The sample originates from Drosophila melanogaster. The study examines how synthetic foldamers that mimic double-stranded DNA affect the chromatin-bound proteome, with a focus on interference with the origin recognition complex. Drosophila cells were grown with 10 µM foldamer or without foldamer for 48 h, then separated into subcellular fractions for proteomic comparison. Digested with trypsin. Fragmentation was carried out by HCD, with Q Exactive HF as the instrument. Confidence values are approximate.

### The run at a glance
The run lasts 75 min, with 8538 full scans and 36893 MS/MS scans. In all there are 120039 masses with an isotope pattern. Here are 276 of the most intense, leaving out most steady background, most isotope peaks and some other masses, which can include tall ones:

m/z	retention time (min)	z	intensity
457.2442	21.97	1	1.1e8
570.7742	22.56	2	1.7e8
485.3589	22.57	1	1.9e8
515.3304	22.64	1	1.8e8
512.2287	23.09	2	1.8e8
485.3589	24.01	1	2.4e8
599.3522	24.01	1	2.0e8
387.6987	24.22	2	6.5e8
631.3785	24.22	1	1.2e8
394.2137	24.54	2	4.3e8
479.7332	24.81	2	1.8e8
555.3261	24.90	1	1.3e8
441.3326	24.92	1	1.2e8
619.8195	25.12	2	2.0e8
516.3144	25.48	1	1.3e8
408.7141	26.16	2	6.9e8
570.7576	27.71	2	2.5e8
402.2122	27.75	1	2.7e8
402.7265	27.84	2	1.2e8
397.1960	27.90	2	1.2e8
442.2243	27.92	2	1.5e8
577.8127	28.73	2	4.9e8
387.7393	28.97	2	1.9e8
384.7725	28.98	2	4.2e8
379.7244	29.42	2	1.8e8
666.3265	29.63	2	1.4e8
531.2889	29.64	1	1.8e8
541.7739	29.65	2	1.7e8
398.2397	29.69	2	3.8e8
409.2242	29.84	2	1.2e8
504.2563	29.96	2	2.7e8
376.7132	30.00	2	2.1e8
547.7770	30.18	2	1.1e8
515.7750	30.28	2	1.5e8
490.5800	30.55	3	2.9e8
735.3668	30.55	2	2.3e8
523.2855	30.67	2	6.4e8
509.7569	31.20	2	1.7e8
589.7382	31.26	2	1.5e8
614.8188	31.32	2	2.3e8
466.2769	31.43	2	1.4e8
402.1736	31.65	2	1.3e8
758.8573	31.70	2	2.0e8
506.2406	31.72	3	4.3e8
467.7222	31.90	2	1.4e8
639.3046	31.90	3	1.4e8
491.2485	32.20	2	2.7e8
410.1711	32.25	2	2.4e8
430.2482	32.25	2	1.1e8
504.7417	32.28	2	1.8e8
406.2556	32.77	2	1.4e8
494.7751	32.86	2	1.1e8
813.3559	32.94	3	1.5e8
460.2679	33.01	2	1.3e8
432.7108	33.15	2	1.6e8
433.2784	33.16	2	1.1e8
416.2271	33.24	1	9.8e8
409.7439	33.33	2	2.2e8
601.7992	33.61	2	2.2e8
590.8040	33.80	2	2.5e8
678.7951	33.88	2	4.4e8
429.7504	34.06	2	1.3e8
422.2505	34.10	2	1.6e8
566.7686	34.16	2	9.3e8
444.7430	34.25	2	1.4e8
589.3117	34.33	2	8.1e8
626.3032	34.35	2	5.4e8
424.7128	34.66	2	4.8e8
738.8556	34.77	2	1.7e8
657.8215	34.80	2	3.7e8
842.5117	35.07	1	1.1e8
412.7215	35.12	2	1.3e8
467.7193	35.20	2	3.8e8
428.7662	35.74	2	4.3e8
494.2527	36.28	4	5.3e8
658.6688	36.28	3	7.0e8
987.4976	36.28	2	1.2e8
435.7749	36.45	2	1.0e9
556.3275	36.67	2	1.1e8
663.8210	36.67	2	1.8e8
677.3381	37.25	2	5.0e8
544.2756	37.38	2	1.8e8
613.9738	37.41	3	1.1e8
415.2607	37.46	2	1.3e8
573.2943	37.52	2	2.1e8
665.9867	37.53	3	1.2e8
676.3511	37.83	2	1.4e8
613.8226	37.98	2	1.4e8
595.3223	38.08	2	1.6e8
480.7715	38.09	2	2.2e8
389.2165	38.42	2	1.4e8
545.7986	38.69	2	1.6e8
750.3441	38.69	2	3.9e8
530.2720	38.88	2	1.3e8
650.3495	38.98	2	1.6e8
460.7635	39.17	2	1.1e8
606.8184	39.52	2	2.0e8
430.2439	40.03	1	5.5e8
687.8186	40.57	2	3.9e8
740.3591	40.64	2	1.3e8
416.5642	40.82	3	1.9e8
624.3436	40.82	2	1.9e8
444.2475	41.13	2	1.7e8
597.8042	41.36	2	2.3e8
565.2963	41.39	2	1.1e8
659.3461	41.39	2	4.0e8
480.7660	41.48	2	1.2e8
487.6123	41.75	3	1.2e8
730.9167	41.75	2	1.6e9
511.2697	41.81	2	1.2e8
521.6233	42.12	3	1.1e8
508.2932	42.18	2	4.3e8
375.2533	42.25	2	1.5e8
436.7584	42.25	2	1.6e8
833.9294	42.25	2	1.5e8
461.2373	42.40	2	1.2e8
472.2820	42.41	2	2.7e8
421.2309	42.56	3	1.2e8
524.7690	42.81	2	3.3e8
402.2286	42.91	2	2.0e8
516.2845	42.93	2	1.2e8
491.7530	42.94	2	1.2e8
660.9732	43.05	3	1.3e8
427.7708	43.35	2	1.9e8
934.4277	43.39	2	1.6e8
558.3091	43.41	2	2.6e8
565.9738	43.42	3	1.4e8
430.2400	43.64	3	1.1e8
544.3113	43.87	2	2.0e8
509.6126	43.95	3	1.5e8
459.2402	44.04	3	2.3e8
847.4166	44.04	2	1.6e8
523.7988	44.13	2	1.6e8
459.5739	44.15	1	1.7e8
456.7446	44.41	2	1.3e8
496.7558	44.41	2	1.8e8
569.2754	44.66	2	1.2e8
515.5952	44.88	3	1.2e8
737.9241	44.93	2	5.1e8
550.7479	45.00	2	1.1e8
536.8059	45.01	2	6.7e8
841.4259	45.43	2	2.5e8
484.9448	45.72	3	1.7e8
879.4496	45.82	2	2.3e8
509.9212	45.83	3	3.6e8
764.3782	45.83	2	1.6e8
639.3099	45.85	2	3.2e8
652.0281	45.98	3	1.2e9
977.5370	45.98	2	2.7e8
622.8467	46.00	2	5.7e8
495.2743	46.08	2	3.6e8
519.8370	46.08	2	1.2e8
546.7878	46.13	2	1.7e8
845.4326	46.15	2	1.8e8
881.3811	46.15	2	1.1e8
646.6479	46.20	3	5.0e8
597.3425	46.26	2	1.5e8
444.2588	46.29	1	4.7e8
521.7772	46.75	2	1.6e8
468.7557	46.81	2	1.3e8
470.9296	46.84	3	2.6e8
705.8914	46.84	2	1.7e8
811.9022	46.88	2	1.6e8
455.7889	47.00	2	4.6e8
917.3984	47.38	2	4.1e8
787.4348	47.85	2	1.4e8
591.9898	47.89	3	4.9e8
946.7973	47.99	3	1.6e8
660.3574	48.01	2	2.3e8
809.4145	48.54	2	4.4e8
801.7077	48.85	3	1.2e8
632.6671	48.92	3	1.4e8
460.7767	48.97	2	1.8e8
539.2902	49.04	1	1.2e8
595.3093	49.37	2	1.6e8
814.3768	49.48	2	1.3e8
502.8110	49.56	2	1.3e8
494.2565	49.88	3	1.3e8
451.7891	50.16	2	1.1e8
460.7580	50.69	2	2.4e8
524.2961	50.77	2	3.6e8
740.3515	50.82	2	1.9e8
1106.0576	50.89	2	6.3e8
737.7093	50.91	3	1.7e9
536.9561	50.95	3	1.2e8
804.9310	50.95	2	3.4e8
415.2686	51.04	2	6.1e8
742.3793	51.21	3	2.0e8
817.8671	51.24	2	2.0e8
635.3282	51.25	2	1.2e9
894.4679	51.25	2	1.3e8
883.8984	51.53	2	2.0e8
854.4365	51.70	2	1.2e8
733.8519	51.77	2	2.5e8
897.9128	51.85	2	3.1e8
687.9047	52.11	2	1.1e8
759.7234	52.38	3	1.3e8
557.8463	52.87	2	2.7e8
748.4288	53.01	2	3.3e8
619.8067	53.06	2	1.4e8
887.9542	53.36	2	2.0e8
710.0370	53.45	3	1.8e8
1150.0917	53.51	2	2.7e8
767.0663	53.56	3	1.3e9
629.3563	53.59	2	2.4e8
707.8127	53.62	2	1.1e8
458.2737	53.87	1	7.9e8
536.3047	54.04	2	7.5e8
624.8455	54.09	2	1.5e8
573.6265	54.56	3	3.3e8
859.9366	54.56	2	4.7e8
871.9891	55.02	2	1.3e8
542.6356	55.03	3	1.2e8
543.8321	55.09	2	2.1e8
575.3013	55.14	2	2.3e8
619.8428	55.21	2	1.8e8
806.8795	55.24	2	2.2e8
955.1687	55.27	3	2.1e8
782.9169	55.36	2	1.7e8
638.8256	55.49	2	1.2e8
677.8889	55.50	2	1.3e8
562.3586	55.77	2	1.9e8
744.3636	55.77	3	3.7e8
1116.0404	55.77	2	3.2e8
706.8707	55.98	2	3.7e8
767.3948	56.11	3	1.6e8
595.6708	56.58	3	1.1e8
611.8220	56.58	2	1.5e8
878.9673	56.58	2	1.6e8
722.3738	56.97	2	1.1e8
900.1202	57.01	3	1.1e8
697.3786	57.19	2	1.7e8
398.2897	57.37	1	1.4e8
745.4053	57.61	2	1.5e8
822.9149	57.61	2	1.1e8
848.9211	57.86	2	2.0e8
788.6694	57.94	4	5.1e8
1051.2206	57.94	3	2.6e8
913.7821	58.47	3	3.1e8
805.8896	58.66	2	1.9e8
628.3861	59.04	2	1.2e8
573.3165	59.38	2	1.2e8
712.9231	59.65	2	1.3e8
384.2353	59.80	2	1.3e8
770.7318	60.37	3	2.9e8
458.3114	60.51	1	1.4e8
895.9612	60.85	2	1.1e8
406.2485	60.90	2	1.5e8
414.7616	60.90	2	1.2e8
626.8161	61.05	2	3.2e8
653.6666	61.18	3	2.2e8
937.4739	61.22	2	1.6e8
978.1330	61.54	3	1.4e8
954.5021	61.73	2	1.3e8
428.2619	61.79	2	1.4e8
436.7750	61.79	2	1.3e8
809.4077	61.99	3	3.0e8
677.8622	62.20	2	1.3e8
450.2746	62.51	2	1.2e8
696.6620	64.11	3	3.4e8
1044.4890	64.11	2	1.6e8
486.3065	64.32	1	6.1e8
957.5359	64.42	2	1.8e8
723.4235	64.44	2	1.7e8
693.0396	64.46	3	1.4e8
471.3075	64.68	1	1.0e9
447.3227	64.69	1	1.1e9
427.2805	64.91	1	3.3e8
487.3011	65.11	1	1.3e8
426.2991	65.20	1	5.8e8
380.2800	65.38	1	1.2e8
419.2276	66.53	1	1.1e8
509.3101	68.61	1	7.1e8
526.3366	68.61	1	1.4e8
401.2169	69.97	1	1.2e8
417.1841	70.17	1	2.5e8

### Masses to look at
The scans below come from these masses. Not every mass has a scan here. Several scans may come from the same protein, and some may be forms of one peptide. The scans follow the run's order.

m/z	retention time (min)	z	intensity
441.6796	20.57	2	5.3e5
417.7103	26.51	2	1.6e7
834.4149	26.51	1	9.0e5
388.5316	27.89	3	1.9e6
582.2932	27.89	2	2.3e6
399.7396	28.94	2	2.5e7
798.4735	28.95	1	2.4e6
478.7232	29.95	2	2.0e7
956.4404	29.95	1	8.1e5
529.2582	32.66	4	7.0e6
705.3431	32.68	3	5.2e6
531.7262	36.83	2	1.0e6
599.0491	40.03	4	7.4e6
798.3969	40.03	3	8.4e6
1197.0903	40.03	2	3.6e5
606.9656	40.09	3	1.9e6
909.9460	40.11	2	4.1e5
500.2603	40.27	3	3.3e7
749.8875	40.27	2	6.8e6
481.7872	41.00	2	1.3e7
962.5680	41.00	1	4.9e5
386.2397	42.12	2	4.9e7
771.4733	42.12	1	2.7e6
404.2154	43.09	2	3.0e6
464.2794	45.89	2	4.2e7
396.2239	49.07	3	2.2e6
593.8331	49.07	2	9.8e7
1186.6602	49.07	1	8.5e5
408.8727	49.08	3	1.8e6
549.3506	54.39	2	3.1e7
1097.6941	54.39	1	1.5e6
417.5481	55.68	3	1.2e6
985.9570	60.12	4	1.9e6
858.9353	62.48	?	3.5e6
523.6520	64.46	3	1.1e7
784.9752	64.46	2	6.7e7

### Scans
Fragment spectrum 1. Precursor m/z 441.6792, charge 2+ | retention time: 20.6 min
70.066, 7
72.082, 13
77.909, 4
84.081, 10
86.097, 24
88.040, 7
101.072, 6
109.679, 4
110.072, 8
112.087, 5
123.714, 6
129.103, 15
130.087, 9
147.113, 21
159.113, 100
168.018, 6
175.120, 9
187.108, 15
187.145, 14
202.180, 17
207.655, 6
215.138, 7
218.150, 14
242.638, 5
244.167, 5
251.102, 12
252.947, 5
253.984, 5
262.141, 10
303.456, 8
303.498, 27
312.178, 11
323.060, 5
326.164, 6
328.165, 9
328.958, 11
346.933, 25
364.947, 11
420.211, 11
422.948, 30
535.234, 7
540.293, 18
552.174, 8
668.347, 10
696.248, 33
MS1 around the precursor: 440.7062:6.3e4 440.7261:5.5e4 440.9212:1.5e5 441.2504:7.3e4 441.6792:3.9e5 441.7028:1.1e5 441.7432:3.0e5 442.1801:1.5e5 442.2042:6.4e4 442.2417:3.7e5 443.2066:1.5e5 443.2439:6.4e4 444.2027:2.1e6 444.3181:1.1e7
Assignment: SVC[+58.0055]DGTDK 0.90
Fragment matches: 147.113 y1, 262.141 y2, 420.211 y4, 535.234 y5, 696.248 y6, 187.108 b2, 129.103 y1-H2O, 130.087 y1-NH3, 159.113 a2, 72.082 imm. V, 84.081 imm. K-NH3, 88.040 imm. D

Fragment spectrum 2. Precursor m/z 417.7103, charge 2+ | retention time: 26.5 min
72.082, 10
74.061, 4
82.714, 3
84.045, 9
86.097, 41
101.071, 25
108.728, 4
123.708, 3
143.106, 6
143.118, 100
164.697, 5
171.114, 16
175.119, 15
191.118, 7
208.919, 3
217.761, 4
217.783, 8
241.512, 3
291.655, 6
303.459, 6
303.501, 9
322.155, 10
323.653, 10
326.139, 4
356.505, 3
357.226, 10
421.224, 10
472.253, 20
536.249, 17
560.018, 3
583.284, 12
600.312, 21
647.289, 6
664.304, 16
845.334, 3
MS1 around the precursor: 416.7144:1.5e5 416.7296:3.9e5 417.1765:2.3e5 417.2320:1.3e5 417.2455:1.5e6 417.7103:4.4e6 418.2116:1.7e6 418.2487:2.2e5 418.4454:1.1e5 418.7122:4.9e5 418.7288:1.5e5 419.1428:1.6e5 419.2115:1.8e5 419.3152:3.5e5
Assignment: GLQDVM[Oxidation]R 0.99
Fragment matches: 175.119 y1, 322.155 y2, 421.224 y3, 536.249 y4, 664.304 y5, 171.114 b2, 357.226 y3-CH4SO, 472.253 y4-CH4SO, 600.312 y5-CH4SO, 647.289 y5-NH3, 323.653 y5-H2O²⁺, 143.118 a2, 72.082 imm. V, 84.045 imm. Q-NH3, 86.097 imm. L/I, 101.071 imm. Q

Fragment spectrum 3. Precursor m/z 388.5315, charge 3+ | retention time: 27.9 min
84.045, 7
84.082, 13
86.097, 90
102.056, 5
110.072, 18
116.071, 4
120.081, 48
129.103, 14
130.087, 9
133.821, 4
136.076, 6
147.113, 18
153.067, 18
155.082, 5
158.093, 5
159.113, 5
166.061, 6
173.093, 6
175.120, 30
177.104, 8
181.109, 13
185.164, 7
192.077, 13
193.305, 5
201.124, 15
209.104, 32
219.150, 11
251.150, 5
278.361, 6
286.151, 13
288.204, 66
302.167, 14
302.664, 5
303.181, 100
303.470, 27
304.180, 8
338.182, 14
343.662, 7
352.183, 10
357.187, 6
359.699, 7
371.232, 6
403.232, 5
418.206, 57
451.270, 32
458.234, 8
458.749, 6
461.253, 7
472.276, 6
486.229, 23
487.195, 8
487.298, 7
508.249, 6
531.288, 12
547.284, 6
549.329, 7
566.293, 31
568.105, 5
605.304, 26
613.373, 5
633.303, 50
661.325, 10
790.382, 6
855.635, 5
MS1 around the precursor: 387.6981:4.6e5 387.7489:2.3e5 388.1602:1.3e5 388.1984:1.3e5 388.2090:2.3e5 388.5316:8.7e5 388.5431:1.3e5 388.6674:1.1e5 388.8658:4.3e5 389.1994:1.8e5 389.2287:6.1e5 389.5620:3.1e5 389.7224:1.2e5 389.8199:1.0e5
Assignment: AEREFIDQR 0.99
Fragment matches: 175.120 y1, 303.181 y2, 418.206 y3, 531.288 y4, 357.187 b3, 486.229 b4, 633.303 b5, 158.093 y1-NH3, 286.151 y2-NH3, 661.325 y5-NH3, 790.382 y6-NH3, 173.093 a2, 458.234 a4, 605.304 a5, 84.045 imm. E-H2O, 86.097 imm. L/I, 102.056 imm. E, 120.081 imm. F

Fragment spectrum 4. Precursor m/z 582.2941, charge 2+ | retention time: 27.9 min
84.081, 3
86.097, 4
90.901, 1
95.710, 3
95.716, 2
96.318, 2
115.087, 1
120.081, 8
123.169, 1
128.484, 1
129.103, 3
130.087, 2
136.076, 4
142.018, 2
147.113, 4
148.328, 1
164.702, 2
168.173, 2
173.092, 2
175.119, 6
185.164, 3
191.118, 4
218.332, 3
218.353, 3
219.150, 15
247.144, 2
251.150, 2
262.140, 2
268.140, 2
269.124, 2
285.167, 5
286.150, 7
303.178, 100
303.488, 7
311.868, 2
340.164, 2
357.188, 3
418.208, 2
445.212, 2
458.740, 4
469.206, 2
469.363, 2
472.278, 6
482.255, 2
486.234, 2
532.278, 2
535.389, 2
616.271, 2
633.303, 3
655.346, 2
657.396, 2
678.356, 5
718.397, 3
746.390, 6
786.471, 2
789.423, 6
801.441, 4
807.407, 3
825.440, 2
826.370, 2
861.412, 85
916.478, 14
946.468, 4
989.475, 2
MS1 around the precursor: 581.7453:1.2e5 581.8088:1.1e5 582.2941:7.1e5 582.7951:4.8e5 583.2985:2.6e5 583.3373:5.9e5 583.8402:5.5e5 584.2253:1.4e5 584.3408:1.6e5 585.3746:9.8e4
The same neutral mass as scan 3, at another charge and at about the same time. The peaks in common include scan 3's b3, b4, b5, y1, y2 and y3.
Assignment: AEREFIDQR 0.99
Fragment matches: 175.119 y1, 303.178 y2, 418.208 y3, 678.356 y5, 807.407 y6, 482.255 y7²⁺, 357.188 b3, 486.234 b4, 633.303 b5, 746.390 b6, 861.412 b7, 989.475 b8, 285.167 y2-H2O, 286.150 y2-NH3, 946.468 y7-NH3, 340.164 b3-NH3, 469.206 b4-NH3, 616.271 b5-NH3, 173.092 a2, 86.097 imm. L/I, 120.081 imm. F

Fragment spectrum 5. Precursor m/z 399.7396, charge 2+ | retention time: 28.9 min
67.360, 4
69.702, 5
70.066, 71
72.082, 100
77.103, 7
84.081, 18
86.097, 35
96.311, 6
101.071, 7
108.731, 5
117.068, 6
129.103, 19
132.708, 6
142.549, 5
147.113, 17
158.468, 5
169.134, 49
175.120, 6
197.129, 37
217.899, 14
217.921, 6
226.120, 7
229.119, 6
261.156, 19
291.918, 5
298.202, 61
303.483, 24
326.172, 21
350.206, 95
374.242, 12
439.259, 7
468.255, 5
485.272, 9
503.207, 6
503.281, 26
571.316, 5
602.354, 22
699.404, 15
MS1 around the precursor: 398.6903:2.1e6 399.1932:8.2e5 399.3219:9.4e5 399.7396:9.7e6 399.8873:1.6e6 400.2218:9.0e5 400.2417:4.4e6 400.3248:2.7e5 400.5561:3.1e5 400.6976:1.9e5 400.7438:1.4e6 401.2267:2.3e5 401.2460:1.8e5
Assignment: VPVEINK 0.99
Fragment matches: 147.113 y1, 261.156 y2, 374.242 y3, 503.281 y4, 602.354 y5, 699.404 y6, 350.206 y6²⁺, 197.129 b2, 129.103 y1-H2O, 485.272 y4-H2O, 169.134 a2, 229.119 internal VE, 326.172 internal PVE, 439.259 internal PVEI, 70.066 imm. P, 72.082 imm. V, 84.081 imm. K-NH3, 86.097 imm. L/I

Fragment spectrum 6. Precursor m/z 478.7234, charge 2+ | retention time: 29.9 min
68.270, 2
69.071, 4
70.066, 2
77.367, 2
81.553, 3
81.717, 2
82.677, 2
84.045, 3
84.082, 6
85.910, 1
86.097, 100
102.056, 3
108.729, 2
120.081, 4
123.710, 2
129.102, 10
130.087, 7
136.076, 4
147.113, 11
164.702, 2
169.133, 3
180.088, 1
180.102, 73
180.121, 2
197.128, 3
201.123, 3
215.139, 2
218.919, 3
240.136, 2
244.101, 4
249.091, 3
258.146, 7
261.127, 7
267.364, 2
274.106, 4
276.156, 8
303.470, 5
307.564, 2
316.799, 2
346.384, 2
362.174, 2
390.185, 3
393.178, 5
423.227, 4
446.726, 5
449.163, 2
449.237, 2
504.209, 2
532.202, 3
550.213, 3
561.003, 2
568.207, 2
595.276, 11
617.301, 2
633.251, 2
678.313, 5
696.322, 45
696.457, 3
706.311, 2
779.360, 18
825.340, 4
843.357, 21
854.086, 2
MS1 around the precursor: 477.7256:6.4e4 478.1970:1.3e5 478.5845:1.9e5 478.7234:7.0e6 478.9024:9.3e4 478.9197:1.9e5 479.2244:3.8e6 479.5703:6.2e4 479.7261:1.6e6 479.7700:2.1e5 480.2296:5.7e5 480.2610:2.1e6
Assignment: IM[Oxidation]TDGFEK 0.99
Fragment matches: 147.113 y1, 276.156 y2, 423.227 y3, 595.276 y5, 696.322 y6, 843.357 y7, 261.127 b2, 362.174 b3, 129.102 y1-H2O, 130.087 y1-NH3, 258.146 y2-H2O, 678.313 y6-H2O, 779.360 y7-CH4SO, 825.340 y7-H2O, 197.128 b2-CH4SO, 446.726 precursor-CH4SO²⁺, 249.091 internal M[Oxidation]T, 274.106 internal TDG, 84.045 imm. E-H2O, 84.082 imm. K-NH3, 86.097 imm. L/I, 102.056 imm. E, 120.081 imm. F

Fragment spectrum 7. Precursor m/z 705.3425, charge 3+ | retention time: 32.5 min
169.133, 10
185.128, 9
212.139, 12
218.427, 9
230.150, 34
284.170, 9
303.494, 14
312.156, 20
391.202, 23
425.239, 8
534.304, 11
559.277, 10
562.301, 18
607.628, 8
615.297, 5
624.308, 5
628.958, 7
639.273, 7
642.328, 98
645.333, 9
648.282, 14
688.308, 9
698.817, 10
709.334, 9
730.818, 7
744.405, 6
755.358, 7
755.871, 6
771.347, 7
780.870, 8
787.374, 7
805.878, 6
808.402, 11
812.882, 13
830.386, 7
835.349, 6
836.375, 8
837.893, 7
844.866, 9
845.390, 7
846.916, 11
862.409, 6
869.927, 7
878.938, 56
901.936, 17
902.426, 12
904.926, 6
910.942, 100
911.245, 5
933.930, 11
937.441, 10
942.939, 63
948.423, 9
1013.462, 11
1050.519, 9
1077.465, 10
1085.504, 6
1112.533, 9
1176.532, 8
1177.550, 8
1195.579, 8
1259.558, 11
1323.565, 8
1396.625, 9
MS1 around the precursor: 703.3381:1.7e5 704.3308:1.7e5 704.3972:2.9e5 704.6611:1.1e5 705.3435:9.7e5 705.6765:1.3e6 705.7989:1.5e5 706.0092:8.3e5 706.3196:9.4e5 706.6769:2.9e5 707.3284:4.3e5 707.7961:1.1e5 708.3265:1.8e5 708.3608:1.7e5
Assignment: TKPVDLHM[Oxidation]VELMEM[Dioxidation]QHK 0.55 / TKPVDLHM[Oxidation]VELM[Dioxidation]EMQHK 0.30
Fragment matches for the leading candidate: 284.170 y2, 835.349 y6, 948.423 y7, 1077.465 y8, 1176.532 y9, 1323.565 y10, 730.818 y11²⁺, 844.866 y13²⁺, 942.939 y15²⁺, 628.958 y15³⁺, 230.150 b2, 1396.625 y11-CH4SO, 698.817 y11-CH4SO²⁺, 933.930 y15-H2O²⁺, 212.139 b2-H2O, 312.156 internal PVD, 425.239 internal PVDL, 709.334 internal PVDLHM[Oxidation]

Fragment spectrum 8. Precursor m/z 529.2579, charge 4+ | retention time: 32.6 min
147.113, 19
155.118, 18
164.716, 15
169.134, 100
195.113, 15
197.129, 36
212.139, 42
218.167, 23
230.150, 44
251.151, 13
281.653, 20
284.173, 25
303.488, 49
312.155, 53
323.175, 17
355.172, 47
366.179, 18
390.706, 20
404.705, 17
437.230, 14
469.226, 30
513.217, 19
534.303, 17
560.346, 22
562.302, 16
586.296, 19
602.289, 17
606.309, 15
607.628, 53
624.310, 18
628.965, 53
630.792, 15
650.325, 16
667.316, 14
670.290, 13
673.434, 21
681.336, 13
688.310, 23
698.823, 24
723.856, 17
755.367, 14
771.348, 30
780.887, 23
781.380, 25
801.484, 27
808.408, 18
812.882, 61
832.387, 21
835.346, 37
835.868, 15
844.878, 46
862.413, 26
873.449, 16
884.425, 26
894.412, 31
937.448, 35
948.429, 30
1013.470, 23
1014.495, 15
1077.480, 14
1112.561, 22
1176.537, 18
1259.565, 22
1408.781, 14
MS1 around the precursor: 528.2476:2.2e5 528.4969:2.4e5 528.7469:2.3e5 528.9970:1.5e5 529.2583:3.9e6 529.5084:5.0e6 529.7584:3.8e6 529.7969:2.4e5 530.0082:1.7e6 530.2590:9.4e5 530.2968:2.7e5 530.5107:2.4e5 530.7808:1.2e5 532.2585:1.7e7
Assignment: TKPVDLHM[Oxidation]VELMEM[Dioxidation]QHK 0.75 / TKPVDLHM[Oxidation]VELM[Dioxidation]EMQHK 0.15
Fragment matches for the leading candidate: 147.113 y1, 284.173 y2, 835.346 y6, 948.429 y7, 1077.480 y8, 1176.537 y9, 844.878 y13²⁺, 894.412 y14²⁺, 628.965 y15³⁺, 230.150 b2, 812.882 y13-CH4SO²⁺, 835.868 y13-H2O²⁺, 862.413 y14-CH4SO²⁺, 212.139 b2-H2O, 312.155 internal PVD, 366.179 internal DLH, 513.217 internal DLHM[Oxidation], 562.302 internal PVDLH

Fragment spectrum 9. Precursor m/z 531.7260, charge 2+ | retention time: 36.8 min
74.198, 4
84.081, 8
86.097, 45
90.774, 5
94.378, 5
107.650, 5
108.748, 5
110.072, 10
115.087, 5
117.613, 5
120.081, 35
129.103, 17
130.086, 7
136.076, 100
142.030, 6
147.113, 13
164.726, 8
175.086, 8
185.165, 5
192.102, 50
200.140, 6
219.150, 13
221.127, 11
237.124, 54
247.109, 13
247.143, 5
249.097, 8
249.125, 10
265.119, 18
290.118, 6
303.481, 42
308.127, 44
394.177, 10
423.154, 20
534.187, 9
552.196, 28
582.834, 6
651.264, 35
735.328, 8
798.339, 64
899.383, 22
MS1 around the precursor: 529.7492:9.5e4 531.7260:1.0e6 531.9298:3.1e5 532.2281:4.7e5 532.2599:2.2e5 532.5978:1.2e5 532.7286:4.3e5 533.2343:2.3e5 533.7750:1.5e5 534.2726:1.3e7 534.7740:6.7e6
Assignment: YTFVEDC[+58.0055]K 0.90
Fragment matches: 147.113 y1, 308.127 y2, 423.154 y3, 552.196 y4, 651.264 y5, 798.339 y6, 899.383 y7, 265.119 b2, 129.103 y1-H2O, 130.086 y1-NH3, 290.118 y2-H2O, 534.187 y4-H2O, 247.109 b2-H2O, 394.177 b3-H2O, 237.124 a2, 219.150 internal FV-CO, 221.127 internal TF-CO, 247.143 internal FV, 249.125 internal TF, 84.081 imm. K-NH3, 120.081 imm. F, 136.076 imm. Y

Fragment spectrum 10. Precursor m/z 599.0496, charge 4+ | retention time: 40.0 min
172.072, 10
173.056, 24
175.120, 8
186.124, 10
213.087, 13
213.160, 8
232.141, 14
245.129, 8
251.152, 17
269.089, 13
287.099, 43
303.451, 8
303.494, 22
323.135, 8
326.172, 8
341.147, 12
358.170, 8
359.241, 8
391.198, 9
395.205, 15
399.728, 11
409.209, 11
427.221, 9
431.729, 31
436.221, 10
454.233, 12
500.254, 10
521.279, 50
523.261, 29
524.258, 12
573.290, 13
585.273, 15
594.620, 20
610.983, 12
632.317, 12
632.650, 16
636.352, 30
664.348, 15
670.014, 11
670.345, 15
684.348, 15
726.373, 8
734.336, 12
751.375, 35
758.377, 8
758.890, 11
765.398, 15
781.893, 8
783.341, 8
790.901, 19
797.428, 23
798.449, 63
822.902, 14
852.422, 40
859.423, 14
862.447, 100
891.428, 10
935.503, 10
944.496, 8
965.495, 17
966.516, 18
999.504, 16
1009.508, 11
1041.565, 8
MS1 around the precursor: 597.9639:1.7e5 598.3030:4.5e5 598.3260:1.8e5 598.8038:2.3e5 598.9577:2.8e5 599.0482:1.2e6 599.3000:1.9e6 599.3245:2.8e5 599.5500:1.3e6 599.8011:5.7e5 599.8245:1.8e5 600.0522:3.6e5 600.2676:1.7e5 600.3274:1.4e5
Assignment: DGNVLLHEM[Oxidation]QIQHPTASM[Oxidation]IAR 0.99
Fragment matches: 175.120 y1, 359.241 y3, 664.348 y6, 765.398 y7, 862.447 y8, 431.729 y8²⁺, 999.504 y9, 500.254 y9²⁺, 758.377 y13²⁺, 822.902 y14²⁺, 891.428 y15²⁺, 594.620 y15³⁺, 632.317 y16³⁺, 670.014 y17³⁺, 173.056 b2, 287.099 b3, 245.129 y4-NH3²⁺, 798.449 y8-CH4SO, 399.728 y8-CH4SO²⁺, 726.373 y13-CH4SO²⁺, 790.901 y14-CH4SO²⁺, 859.423 y15-CH4SO²⁺, 269.089 b3-H2O, 632.650 y16³⁺+i, 670.345 y17³⁺+i
Another precursor seems to contribute: GVPFLVTHDGR/2 at m/z 599.32, with 232.141 y2, 585.273 y5, 684.348 y6, 797.428 y7, 944.496 y8

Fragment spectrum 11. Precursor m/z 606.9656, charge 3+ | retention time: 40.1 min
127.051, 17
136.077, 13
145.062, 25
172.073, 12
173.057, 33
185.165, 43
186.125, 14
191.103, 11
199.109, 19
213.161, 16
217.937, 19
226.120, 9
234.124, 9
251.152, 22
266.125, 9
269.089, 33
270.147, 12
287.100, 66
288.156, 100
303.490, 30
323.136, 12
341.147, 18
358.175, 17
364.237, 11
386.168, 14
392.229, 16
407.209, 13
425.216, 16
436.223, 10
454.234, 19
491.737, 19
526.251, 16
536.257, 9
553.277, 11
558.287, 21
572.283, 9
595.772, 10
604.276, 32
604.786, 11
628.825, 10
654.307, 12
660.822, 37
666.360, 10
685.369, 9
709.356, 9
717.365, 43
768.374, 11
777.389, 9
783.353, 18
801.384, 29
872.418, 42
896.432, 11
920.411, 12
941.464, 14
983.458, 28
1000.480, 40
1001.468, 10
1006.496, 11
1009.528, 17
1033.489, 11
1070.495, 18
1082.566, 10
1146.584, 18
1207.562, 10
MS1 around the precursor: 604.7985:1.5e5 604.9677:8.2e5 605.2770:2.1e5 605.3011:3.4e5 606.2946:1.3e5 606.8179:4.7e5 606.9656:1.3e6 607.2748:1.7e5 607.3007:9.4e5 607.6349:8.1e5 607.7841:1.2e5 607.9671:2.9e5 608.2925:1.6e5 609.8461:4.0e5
Relative to scan 10, this peptide measures about 574.29 Da lighter. Recurring here: that scan's b2 and b3. Shifted by that mass, divided by the ion's charge: that scan's y7 to 191.103 (y2 here), y8 to 288.156 (y3 here), y9 to 425.216 (y4 here), y15²⁺ to 604.276 (y10²⁺ here).
Assignment: DGNVLLHEM[Oxidation]QIQHPTA 0.99
Fragment matches: 191.103 y2, 288.156 y3, 425.216 y4, 553.277 y5, 666.360 y6, 941.464 y8, 1070.495 y9, 1207.562 y10, 604.276 y10²⁺, 660.822 y11²⁺, 717.365 y12²⁺, 173.057 b2, 287.100 b3, 386.168 b4, 270.147 y3-H2O, 407.209 y4-H2O, 777.389 y7-NH3, 1006.496 y9-CH4SO, 572.283 y10-CH4SO²⁺, 595.772 y10-NH3²⁺, 628.825 y11-CH4SO²⁺, 685.369 y12-CH4SO²⁺, 269.089 b3-H2O, 145.062 a2, 358.175 a4, 172.073 internal GN, 185.165 internal VL-CO, 199.109 internal PT, 213.161 internal VL, 251.152 internal LH, 266.125 internal QH, 364.237 internal LLH

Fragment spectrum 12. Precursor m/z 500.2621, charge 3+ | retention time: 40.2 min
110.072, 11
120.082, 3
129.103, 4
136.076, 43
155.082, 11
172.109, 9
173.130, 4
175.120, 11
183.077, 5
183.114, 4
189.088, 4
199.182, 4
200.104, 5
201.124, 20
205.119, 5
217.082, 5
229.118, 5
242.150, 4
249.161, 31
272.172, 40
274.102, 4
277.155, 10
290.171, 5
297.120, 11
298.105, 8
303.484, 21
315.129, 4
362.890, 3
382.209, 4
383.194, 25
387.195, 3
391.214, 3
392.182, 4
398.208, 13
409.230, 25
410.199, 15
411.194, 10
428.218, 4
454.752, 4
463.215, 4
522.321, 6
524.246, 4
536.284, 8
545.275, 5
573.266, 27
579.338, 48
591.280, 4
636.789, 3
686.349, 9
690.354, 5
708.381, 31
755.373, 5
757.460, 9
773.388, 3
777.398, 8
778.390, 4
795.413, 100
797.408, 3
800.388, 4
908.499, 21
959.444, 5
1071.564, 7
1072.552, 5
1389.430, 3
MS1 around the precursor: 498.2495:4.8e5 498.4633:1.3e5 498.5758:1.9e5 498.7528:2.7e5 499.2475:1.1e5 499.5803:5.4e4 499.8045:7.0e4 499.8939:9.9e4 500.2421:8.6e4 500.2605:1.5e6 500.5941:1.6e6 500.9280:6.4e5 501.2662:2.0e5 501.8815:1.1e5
Assignment: QADIYLSEGLHPR 0.99
Fragment matches: 175.120 y1, 272.172 y2, 409.230 y3, 205.119 y3²⁺, 522.321 y4, 579.338 y5, 290.171 y5²⁺, 708.381 y6, 795.413 y7, 398.208 y7²⁺, 908.499 y8, 454.752 y8²⁺, 1071.564 y9, 536.284 y9²⁺, 200.104 b2, 315.129 b3, 428.218 b4, 591.280 b5, 777.398 y7-H2O, 778.390 y7-NH3, 183.077 b2-NH3, 297.120 b3-H2O, 298.105 b3-NH3, 410.199 b4-H2O, 411.194 b4-NH3, 573.266 b5-H2O, 686.349 b6-H2O, 773.388 b7-H2O, 959.444 b9-H2O, 172.109 a2, 173.130 internal LS-CO, 183.114 internal LS-H2O, 189.088 internal SE-CO, 201.124 internal LS, 217.082 internal SE, 229.118 internal DI, 249.161 internal IY-CO, 274.102 internal SEG, 277.155 internal IY, 392.182 internal DIY, 110.072 imm. H, 136.076 imm. Y

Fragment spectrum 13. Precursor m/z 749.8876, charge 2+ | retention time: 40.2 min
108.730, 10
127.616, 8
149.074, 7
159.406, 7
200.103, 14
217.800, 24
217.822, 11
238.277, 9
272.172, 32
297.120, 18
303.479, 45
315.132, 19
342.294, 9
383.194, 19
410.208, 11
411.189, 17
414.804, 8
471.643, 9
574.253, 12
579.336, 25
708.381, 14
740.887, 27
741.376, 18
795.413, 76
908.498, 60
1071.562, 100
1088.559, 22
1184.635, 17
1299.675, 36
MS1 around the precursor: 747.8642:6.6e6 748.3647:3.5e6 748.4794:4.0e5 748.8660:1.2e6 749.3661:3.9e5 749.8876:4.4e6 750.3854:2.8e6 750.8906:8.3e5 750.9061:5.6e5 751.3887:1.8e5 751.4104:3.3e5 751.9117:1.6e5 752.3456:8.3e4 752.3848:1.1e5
Same neutral mass as scan 12, at another charge and at about the same time. The peaks in common include scan 12's b2, b3, y2, y5, y6, y7, y8 and y9.
Assignment: QADIYLSEGLHPR 0.99
Fragment matches: 272.172 y2, 579.336 y5, 708.381 y6, 795.413 y7, 908.498 y8, 1071.562 y9, 1184.635 y10, 1299.675 y11, 200.103 b2, 315.132 b3, 297.120 b3-H2O, 410.208 b4-H2O, 411.189 b4-NH3, 574.253 b5-NH3, 740.887 precursor-H2O²⁺, 741.376 precursor-NH3²⁺

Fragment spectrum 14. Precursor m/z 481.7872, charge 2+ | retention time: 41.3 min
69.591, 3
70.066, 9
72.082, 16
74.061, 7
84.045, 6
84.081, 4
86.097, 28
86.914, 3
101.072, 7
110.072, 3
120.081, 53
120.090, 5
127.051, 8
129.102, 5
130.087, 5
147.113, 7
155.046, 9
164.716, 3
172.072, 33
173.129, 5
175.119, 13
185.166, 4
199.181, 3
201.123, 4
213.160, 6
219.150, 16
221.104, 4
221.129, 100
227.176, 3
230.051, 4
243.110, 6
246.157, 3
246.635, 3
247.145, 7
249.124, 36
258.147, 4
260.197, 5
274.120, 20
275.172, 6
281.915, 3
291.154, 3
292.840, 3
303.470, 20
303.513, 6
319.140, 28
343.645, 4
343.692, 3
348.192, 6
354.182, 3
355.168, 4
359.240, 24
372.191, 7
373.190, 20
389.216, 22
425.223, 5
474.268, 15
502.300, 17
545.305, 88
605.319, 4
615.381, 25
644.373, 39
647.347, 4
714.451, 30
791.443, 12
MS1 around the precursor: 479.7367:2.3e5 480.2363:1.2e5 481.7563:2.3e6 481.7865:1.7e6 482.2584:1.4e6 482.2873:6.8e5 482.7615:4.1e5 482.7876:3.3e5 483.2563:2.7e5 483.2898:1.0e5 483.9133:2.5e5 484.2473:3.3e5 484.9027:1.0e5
Assignment: TFVLINQK 0.99
Fragment matches: 147.113 y1, 275.172 y2, 389.216 y3, 502.300 y4, 615.381 y5, 714.451 y6, 249.124 b2, 348.192 b3, 129.102 y1-H2O, 130.087 y1-NH3, 258.147 y2-NH3, 372.191 y3-NH3, 74.061 a1, 221.129 a2, 185.166 internal VL-CO, 199.181 internal LI-CO, 213.160 internal VL, 219.150 internal FV-CO, 227.176 internal LI, 243.110 internal NQ, 247.145 internal FV, 72.082 imm. V, 84.045 imm. Q-NH3, 84.081 imm. K-NH3, 86.097 imm. L/I, 101.072 imm. Q, 120.081 imm. F

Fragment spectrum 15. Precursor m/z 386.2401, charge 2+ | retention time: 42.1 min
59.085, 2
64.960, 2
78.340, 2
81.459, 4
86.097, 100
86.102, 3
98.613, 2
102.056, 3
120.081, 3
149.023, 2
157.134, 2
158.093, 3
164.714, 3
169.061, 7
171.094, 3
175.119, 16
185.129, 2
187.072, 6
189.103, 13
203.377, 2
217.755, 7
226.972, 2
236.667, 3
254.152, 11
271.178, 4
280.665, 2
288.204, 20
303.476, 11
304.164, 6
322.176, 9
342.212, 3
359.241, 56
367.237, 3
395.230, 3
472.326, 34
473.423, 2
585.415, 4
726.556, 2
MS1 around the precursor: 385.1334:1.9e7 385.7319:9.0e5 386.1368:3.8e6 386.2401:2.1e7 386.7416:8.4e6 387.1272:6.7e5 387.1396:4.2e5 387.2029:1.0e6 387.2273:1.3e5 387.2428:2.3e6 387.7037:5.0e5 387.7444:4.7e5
Assignment: EGILALR 0.99
Fragment matches: 175.119 y1, 288.204 y2, 359.241 y3, 472.326 y4, 236.667 y4²⁺, 585.415 y5, 187.072 b2, 158.093 y1-NH3, 271.178 y2-NH3, 342.212 y3-NH3, 169.061 b2-H2O, 395.230 b4-H2O, 102.056 a1, 157.134 internal LA-CO, 185.129 internal LA, 86.097 imm. L/I

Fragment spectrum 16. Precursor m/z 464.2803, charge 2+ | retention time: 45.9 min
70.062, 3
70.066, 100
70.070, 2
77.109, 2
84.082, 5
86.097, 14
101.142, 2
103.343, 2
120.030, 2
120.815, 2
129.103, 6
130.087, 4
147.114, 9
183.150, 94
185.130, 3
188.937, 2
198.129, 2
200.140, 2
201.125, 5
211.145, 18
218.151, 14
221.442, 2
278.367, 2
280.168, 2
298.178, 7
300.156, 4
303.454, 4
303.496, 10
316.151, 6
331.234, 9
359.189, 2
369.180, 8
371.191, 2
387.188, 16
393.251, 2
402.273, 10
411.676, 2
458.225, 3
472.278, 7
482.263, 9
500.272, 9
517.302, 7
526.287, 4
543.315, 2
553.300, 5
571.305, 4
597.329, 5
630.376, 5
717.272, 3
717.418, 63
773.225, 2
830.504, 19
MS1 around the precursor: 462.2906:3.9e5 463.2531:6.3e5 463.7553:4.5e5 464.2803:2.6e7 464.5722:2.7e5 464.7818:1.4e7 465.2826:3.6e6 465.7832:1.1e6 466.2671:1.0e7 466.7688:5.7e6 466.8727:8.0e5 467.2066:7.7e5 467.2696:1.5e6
Assignment: PISLDALAK 0.99
Fragment matches: 147.114 y1, 218.151 y2, 331.234 y3, 402.273 y4, 517.302 y5, 717.418 y7, 830.504 y8, 211.145 b2, 298.178 b3, 526.287 b5, 597.329 b6, 129.103 y1-H2O, 130.087 y1-NH3, 200.140 y2-H2O, 201.125 y2-NH3, 500.272 y5-NH3, 280.168 b3-H2O, 393.251 b4-H2O, 183.150 a2, 185.130 internal AL, 300.156 internal LDA, 316.151 internal SLD, 371.191 internal DALA, 387.188 internal SLDA, 70.066 imm. P, 84.082 imm. K-NH3, 86.097 imm. L/I

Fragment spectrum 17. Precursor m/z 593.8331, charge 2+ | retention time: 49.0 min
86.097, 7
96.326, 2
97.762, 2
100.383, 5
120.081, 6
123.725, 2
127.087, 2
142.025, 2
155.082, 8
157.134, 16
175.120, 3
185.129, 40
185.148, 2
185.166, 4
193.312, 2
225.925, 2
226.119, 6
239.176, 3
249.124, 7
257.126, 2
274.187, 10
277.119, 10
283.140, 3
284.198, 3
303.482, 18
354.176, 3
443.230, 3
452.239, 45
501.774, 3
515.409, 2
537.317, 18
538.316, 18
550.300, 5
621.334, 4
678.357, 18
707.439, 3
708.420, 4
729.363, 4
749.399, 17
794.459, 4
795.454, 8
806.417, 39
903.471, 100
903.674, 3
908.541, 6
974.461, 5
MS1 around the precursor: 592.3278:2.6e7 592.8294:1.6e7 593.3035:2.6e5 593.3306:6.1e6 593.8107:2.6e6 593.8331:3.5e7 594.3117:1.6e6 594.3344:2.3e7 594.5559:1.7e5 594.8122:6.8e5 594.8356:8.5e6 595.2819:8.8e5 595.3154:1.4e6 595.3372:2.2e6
Assignment: ALVPGAGAFEVR 0.99
Fragment matches: 175.120 y1, 274.187 y2, 550.300 y4, 621.334 y5, 678.357 y6, 749.399 y7, 806.417 y8, 903.471 y9, 452.239 y9²⁺, 501.774 y10²⁺, 185.129 b2, 284.198 b3, 443.230 y9-H2O²⁺, 157.134 a2, 127.087 internal PG-CO, 155.082 internal PG, 226.119 internal PGA, 249.124 internal FE-CO, 257.126 internal GAGA, 277.119 internal FE, 283.140 internal PGAG, 354.176 internal PGAGA, 86.097 imm. L/I, 120.081 imm. F

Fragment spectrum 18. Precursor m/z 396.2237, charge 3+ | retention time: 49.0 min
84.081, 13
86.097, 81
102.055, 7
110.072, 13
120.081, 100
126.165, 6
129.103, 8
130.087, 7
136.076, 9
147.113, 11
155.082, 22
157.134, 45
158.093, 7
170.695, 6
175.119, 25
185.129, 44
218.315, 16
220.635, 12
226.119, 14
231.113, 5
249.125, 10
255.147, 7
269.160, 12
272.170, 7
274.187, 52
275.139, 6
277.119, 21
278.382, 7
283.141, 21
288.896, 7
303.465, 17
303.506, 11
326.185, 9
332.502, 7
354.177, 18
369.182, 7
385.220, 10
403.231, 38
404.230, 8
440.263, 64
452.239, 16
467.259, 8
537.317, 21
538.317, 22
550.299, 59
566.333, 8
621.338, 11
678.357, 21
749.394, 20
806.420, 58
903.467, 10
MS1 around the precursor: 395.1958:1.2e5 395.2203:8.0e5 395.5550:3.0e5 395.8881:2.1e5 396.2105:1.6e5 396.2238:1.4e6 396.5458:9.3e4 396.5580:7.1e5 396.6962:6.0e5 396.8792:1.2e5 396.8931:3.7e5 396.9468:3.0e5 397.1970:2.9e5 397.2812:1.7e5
Same neutral mass as scan 17, in a different charge state and at about the same time. Shared peaks include scan 17's y2, y4, y5, y6, y7, y8, y9 and y9²⁺.
Assignment: ALVPGAGAFEVR 0.99
Fragment matches: 175.119 y1, 274.187 y2, 403.231 y3, 550.299 y4, 621.338 y5, 678.357 y6, 749.394 y7, 806.420 y8, 903.467 y9, 452.239 y9²⁺, 185.129 b2, 566.333 b7, 158.093 y1-NH3, 385.220 y3-H2O, 157.134 a2, 155.082 internal PG, 226.119 internal PGA, 249.125 internal FE-CO, 277.119 internal FE, 283.141 internal PGAG, 354.177 internal PGAGA, 86.097 imm. L/I, 102.055 imm. E, 120.081 imm. F

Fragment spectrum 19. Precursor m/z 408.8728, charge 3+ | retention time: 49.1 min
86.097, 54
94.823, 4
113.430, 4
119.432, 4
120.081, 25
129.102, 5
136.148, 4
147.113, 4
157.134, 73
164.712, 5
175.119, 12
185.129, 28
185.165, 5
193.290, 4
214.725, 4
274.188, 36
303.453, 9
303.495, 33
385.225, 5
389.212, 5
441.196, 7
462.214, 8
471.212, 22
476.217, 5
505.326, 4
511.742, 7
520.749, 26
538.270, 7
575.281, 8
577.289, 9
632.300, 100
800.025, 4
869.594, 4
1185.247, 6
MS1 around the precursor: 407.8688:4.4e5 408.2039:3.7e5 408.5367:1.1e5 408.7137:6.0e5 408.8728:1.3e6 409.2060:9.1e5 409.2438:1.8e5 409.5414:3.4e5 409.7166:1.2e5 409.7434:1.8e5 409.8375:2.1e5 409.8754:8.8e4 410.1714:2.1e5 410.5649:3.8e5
Assignment: ALVPGAGAFEVR and a calcium ion in place of two protons (+37.947 Da), position not fixed by the fragments 0.40
Fragment matches: 175.119 y1, 274.188 y2, 471.212 y9²⁺, 520.749 y10²⁺, 577.289 y11²⁺, 185.129 b2, 511.742 y10-H2O²⁺, 157.134 a2, 86.097 imm. L/I, 120.081 imm. F

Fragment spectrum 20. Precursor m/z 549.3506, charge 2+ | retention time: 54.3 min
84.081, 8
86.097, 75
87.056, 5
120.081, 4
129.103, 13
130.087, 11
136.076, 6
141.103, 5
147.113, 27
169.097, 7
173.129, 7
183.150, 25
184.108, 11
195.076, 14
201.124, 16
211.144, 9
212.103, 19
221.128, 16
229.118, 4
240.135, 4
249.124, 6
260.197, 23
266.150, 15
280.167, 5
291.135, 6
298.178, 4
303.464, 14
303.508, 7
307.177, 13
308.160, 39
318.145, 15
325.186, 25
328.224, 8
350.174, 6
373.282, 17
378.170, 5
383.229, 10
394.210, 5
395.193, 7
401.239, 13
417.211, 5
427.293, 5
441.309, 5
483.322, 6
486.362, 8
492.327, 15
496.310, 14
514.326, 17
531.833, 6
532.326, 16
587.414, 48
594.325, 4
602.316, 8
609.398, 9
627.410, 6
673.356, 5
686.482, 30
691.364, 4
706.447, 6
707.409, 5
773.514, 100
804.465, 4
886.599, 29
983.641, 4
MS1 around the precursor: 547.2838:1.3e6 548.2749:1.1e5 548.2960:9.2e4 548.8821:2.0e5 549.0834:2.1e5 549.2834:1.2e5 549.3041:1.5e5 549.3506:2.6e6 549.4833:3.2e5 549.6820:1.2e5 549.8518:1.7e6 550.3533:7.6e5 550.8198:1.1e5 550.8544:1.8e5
Assignment: NPLSVTILIK 0.99
Fragment matches: 147.113 y1, 260.197 y2, 373.282 y3, 486.362 y4, 587.414 y5, 686.482 y6, 773.514 y7, 886.599 y8, 983.641 y9, 492.327 y9²⁺, 212.103 b2, 325.186 b3, 129.103 y1-H2O, 130.087 y1-NH3, 483.322 y9-H2O²⁺, 195.076 b2-NH3, 307.177 b3-H2O, 308.160 b3-NH3, 394.210 b4-H2O, 395.193 b4-NH3, 594.325 b6-H2O, 707.409 b7-H2O, 87.056 a1, 184.108 a2, 173.129 internal LS-CO, 183.150 internal PL-CO, 201.124 internal LS, 211.144 internal PL, 280.167 internal PLS-H2O, 298.178 internal PLS, 328.224 internal TIL, 401.239 internal LSVT, 427.293 internal VTIL, 441.309 internal TILI, 84.081 imm. K-NH3, 86.097 imm. L/I

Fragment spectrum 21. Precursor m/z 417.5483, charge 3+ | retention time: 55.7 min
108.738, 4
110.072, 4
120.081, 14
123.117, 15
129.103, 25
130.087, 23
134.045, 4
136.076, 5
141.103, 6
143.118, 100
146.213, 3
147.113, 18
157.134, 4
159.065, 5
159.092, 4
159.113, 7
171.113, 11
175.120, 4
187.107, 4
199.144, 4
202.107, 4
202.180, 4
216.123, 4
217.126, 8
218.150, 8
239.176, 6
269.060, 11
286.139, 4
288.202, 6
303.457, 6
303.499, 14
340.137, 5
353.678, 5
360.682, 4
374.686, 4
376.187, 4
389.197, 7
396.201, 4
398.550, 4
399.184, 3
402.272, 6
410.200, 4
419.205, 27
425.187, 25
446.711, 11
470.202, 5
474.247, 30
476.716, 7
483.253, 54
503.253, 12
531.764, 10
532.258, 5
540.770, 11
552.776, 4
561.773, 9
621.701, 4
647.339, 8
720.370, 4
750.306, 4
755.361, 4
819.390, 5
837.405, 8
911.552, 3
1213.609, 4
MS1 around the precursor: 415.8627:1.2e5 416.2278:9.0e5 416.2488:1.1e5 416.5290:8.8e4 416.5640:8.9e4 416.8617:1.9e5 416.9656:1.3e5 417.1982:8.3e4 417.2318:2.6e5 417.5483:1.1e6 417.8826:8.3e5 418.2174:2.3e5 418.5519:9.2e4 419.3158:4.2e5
Compared with scan 16, the neutral mass is about 323.08 Da heavier. Recurring here: that scan's y1, y2 and y4.
Assignment: GIDPISLDALAK + a calcium ion in place of two protons (+37.947 Da) (site open) 0.90
Fragment matches: 147.113 y1, 218.150 y2, 402.272 y4, 755.361 y7, 483.253 y9²⁺, 540.770 y10²⁺, 171.113 b2, 286.139 b3, 129.103 y1-H2O, 130.087 y1-NH3, 474.247 y9-H2O²⁺, 531.764 y10-H2O²⁺, 532.258 y10-NH3²⁺, 143.118 a2

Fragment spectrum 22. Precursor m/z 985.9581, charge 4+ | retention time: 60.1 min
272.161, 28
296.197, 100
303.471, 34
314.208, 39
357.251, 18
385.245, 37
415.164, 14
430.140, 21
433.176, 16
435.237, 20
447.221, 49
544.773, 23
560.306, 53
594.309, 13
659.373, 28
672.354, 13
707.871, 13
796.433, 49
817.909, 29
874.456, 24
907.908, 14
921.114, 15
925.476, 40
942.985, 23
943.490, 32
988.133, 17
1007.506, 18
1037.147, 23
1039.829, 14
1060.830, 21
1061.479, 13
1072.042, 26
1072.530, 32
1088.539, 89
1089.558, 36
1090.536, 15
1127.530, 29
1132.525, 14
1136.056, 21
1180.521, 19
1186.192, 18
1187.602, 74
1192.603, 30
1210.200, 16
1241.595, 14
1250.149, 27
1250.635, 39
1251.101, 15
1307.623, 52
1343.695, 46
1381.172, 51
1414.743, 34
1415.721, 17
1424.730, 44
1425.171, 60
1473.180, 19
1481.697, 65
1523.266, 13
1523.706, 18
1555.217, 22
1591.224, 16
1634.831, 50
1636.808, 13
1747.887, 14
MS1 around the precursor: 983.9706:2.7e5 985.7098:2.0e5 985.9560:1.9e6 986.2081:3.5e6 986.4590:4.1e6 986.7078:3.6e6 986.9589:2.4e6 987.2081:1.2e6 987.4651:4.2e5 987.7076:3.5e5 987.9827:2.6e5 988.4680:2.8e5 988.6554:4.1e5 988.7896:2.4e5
Assignment: LSLAC[+58.0055]GGTAM[+15.9949]NSFDDLQEEHLGYAGVVYEHVLGENK 0.90
Fragment matches: 447.221 y4, 560.306 y5, 659.373 y6, 796.433 y7, 925.476 y8, 1088.539 y9, 544.773 y9²⁺, 1187.602 y10, 594.309 y10²⁺, 1343.695 y12, 672.354 y12²⁺, 1414.743 y13, 707.871 y13²⁺, 1634.831 y15, 817.909 y15²⁺, 1747.887 y16, 874.456 y16²⁺, 942.985 y17²⁺, 1007.506 y18²⁺, 1136.056 y20²⁺, 1192.603 y21²⁺, 1307.623 y23²⁺, 1381.172 y24²⁺, 921.114 y24³⁺, 1481.697 y26²⁺, 988.133 y26³⁺, 1555.217 y27²⁺, 1037.147 y27³⁺, 1060.830 y28³⁺, 1132.525 y31³⁺, 1186.192 y32³⁺, 314.208 b3, 385.245 b4, 1241.595 y22-NH3²⁺, 1473.180 y26-NH3²⁺, 296.197 b3-H2O, 357.251 a4, 272.161 internal SLA, 433.176 internal SLAC[+58.0055], 943.490 y17²⁺+i

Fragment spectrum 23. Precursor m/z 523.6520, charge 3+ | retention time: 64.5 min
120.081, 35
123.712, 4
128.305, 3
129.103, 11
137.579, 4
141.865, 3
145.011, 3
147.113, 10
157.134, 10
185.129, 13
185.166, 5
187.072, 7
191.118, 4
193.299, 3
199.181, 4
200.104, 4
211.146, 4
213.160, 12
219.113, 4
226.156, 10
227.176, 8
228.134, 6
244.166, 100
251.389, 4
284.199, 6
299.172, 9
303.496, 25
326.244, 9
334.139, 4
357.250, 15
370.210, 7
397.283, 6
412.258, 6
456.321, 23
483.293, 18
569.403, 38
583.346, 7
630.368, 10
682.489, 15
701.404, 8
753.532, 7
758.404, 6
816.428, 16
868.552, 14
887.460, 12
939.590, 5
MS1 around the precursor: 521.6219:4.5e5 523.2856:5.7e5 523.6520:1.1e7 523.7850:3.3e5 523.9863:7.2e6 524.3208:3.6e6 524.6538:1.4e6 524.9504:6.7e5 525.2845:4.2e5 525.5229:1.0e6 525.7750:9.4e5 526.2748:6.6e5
Assignment: LAVQAFADALLVIPK 0.99
Fragment matches: 147.113 y1, 244.166 y2, 357.250 y3, 456.321 y4, 569.403 y5, 682.489 y6, 753.532 y7, 868.552 y8, 939.590 y9, 185.129 b2, 284.199 b3, 412.258 b4, 483.293 b5, 630.368 b6, 701.404 b7, 816.428 b8, 887.460 b9, 129.103 y1-H2O, 226.156 y2-H2O, 157.134 a2, 185.166 internal LV-CO, 187.072 internal AD, 191.118 internal AF-CO, 199.181 internal LL-CO, 200.104 internal QA, 211.146 internal IP, 213.160 internal LV, 219.113 internal AF, 227.176 internal LL, 228.134 internal VQ, 299.172 internal AVQ, 326.244 internal LLV, 334.139 internal FAD, 370.210 internal AVQA, 397.283 internal ALLV, 120.081 imm. F

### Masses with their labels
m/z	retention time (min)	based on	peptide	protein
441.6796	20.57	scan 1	SVC[+58.0055]DGTDK	CCT6
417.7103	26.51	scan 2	GLQDVM[Oxidation]R	CCT6
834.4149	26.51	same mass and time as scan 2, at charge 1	GLQDVM[Oxidation]R	CCT6
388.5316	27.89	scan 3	AEREFIDQR	CCT6
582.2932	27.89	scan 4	AEREFIDQR	CCT6
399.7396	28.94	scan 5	VPVEINK	CCT6
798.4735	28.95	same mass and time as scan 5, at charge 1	VPVEINK	CCT6
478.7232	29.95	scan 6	IM[Oxidation]TDGFEK	CCT6
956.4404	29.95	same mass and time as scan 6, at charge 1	IM[Oxidation]TDGFEK	CCT6
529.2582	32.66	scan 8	TKPVDLHM[Oxidation]VELMEM[Dioxidation]QHK (site uncertain)	CCT6
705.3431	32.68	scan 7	TKPVDLHM[Oxidation]VELMEM[Dioxidation]QHK (site uncertain)	CCT6
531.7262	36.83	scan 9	YTFVEDC[+58.0055]K	CCT6
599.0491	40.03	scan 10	DGNVLLHEM[Oxidation]QIQHPTASM[Oxidation]IAR	CCT6
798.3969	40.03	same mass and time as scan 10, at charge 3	DGNVLLHEM[Oxidation]QIQHPTASM[Oxidation]IAR	CCT6
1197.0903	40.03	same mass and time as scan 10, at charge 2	DGNVLLHEM[Oxidation]QIQHPTASM[Oxidation]IAR	CCT6
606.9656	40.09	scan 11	DGNVLLHEM[Oxidation]QIQHPTA	CCT6
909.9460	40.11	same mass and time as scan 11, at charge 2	DGNVLLHEM[Oxidation]QIQHPTA	CCT6
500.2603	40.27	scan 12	QADIYLSEGLHPR	CCT6
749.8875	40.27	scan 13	QADIYLSEGLHPR	CCT6
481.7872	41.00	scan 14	TFVLINQK	CCT6
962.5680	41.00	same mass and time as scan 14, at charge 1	TFVLINQK	CCT6
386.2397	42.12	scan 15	EGILALR	CCT6
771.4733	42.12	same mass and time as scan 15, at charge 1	EGILALR	CCT6
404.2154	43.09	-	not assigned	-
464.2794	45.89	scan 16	PISLDALAK	CCT6
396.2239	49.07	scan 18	ALVPGAGAFEVR	CCT6
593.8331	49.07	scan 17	ALVPGAGAFEVR	CCT6
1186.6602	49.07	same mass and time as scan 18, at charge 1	ALVPGAGAFEVR	CCT6
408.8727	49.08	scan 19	ALVPGAGAFEVR and a calcium ion in place of two protons (+37.947 Da), position not fixed by the fragments (only a guess)	CCT6, if the peptide is right
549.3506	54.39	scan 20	NPLSVTILIK	CCT6
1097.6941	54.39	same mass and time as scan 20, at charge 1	NPLSVTILIK	CCT6
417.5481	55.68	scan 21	GIDPISLDALAK + a calcium ion in place of two protons (+37.947 Da) (site open)	CCT6
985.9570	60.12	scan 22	LSLAC[+58.0055]GGTAM[+15.9949]NSFDDLQEEHLGYAGVVYEHVLGENK	CCT6
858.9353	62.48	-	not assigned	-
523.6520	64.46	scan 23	LAVQAFADALLVIPK	CCT6
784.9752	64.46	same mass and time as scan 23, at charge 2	LAVQAFADALLVIPK	CCT6

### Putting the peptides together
- Scans 1, 2, 3, 4, 5, 6, 7, 8, 9, 10, 11, 12, 13, 14, 15, 16, 17, 18, 20, 21, 22 and 23: 18 peptides of Chaperonin containing TCP1 subunit 6 (CCT6, Q9VXQ5). These scans cover residues 29-35, 59-79, 105-125, 139-145, 185-201, 264-272, 282-316, 326-379, 408-419 and 437-451 of its 533 residues. Scan 19 may belong here too.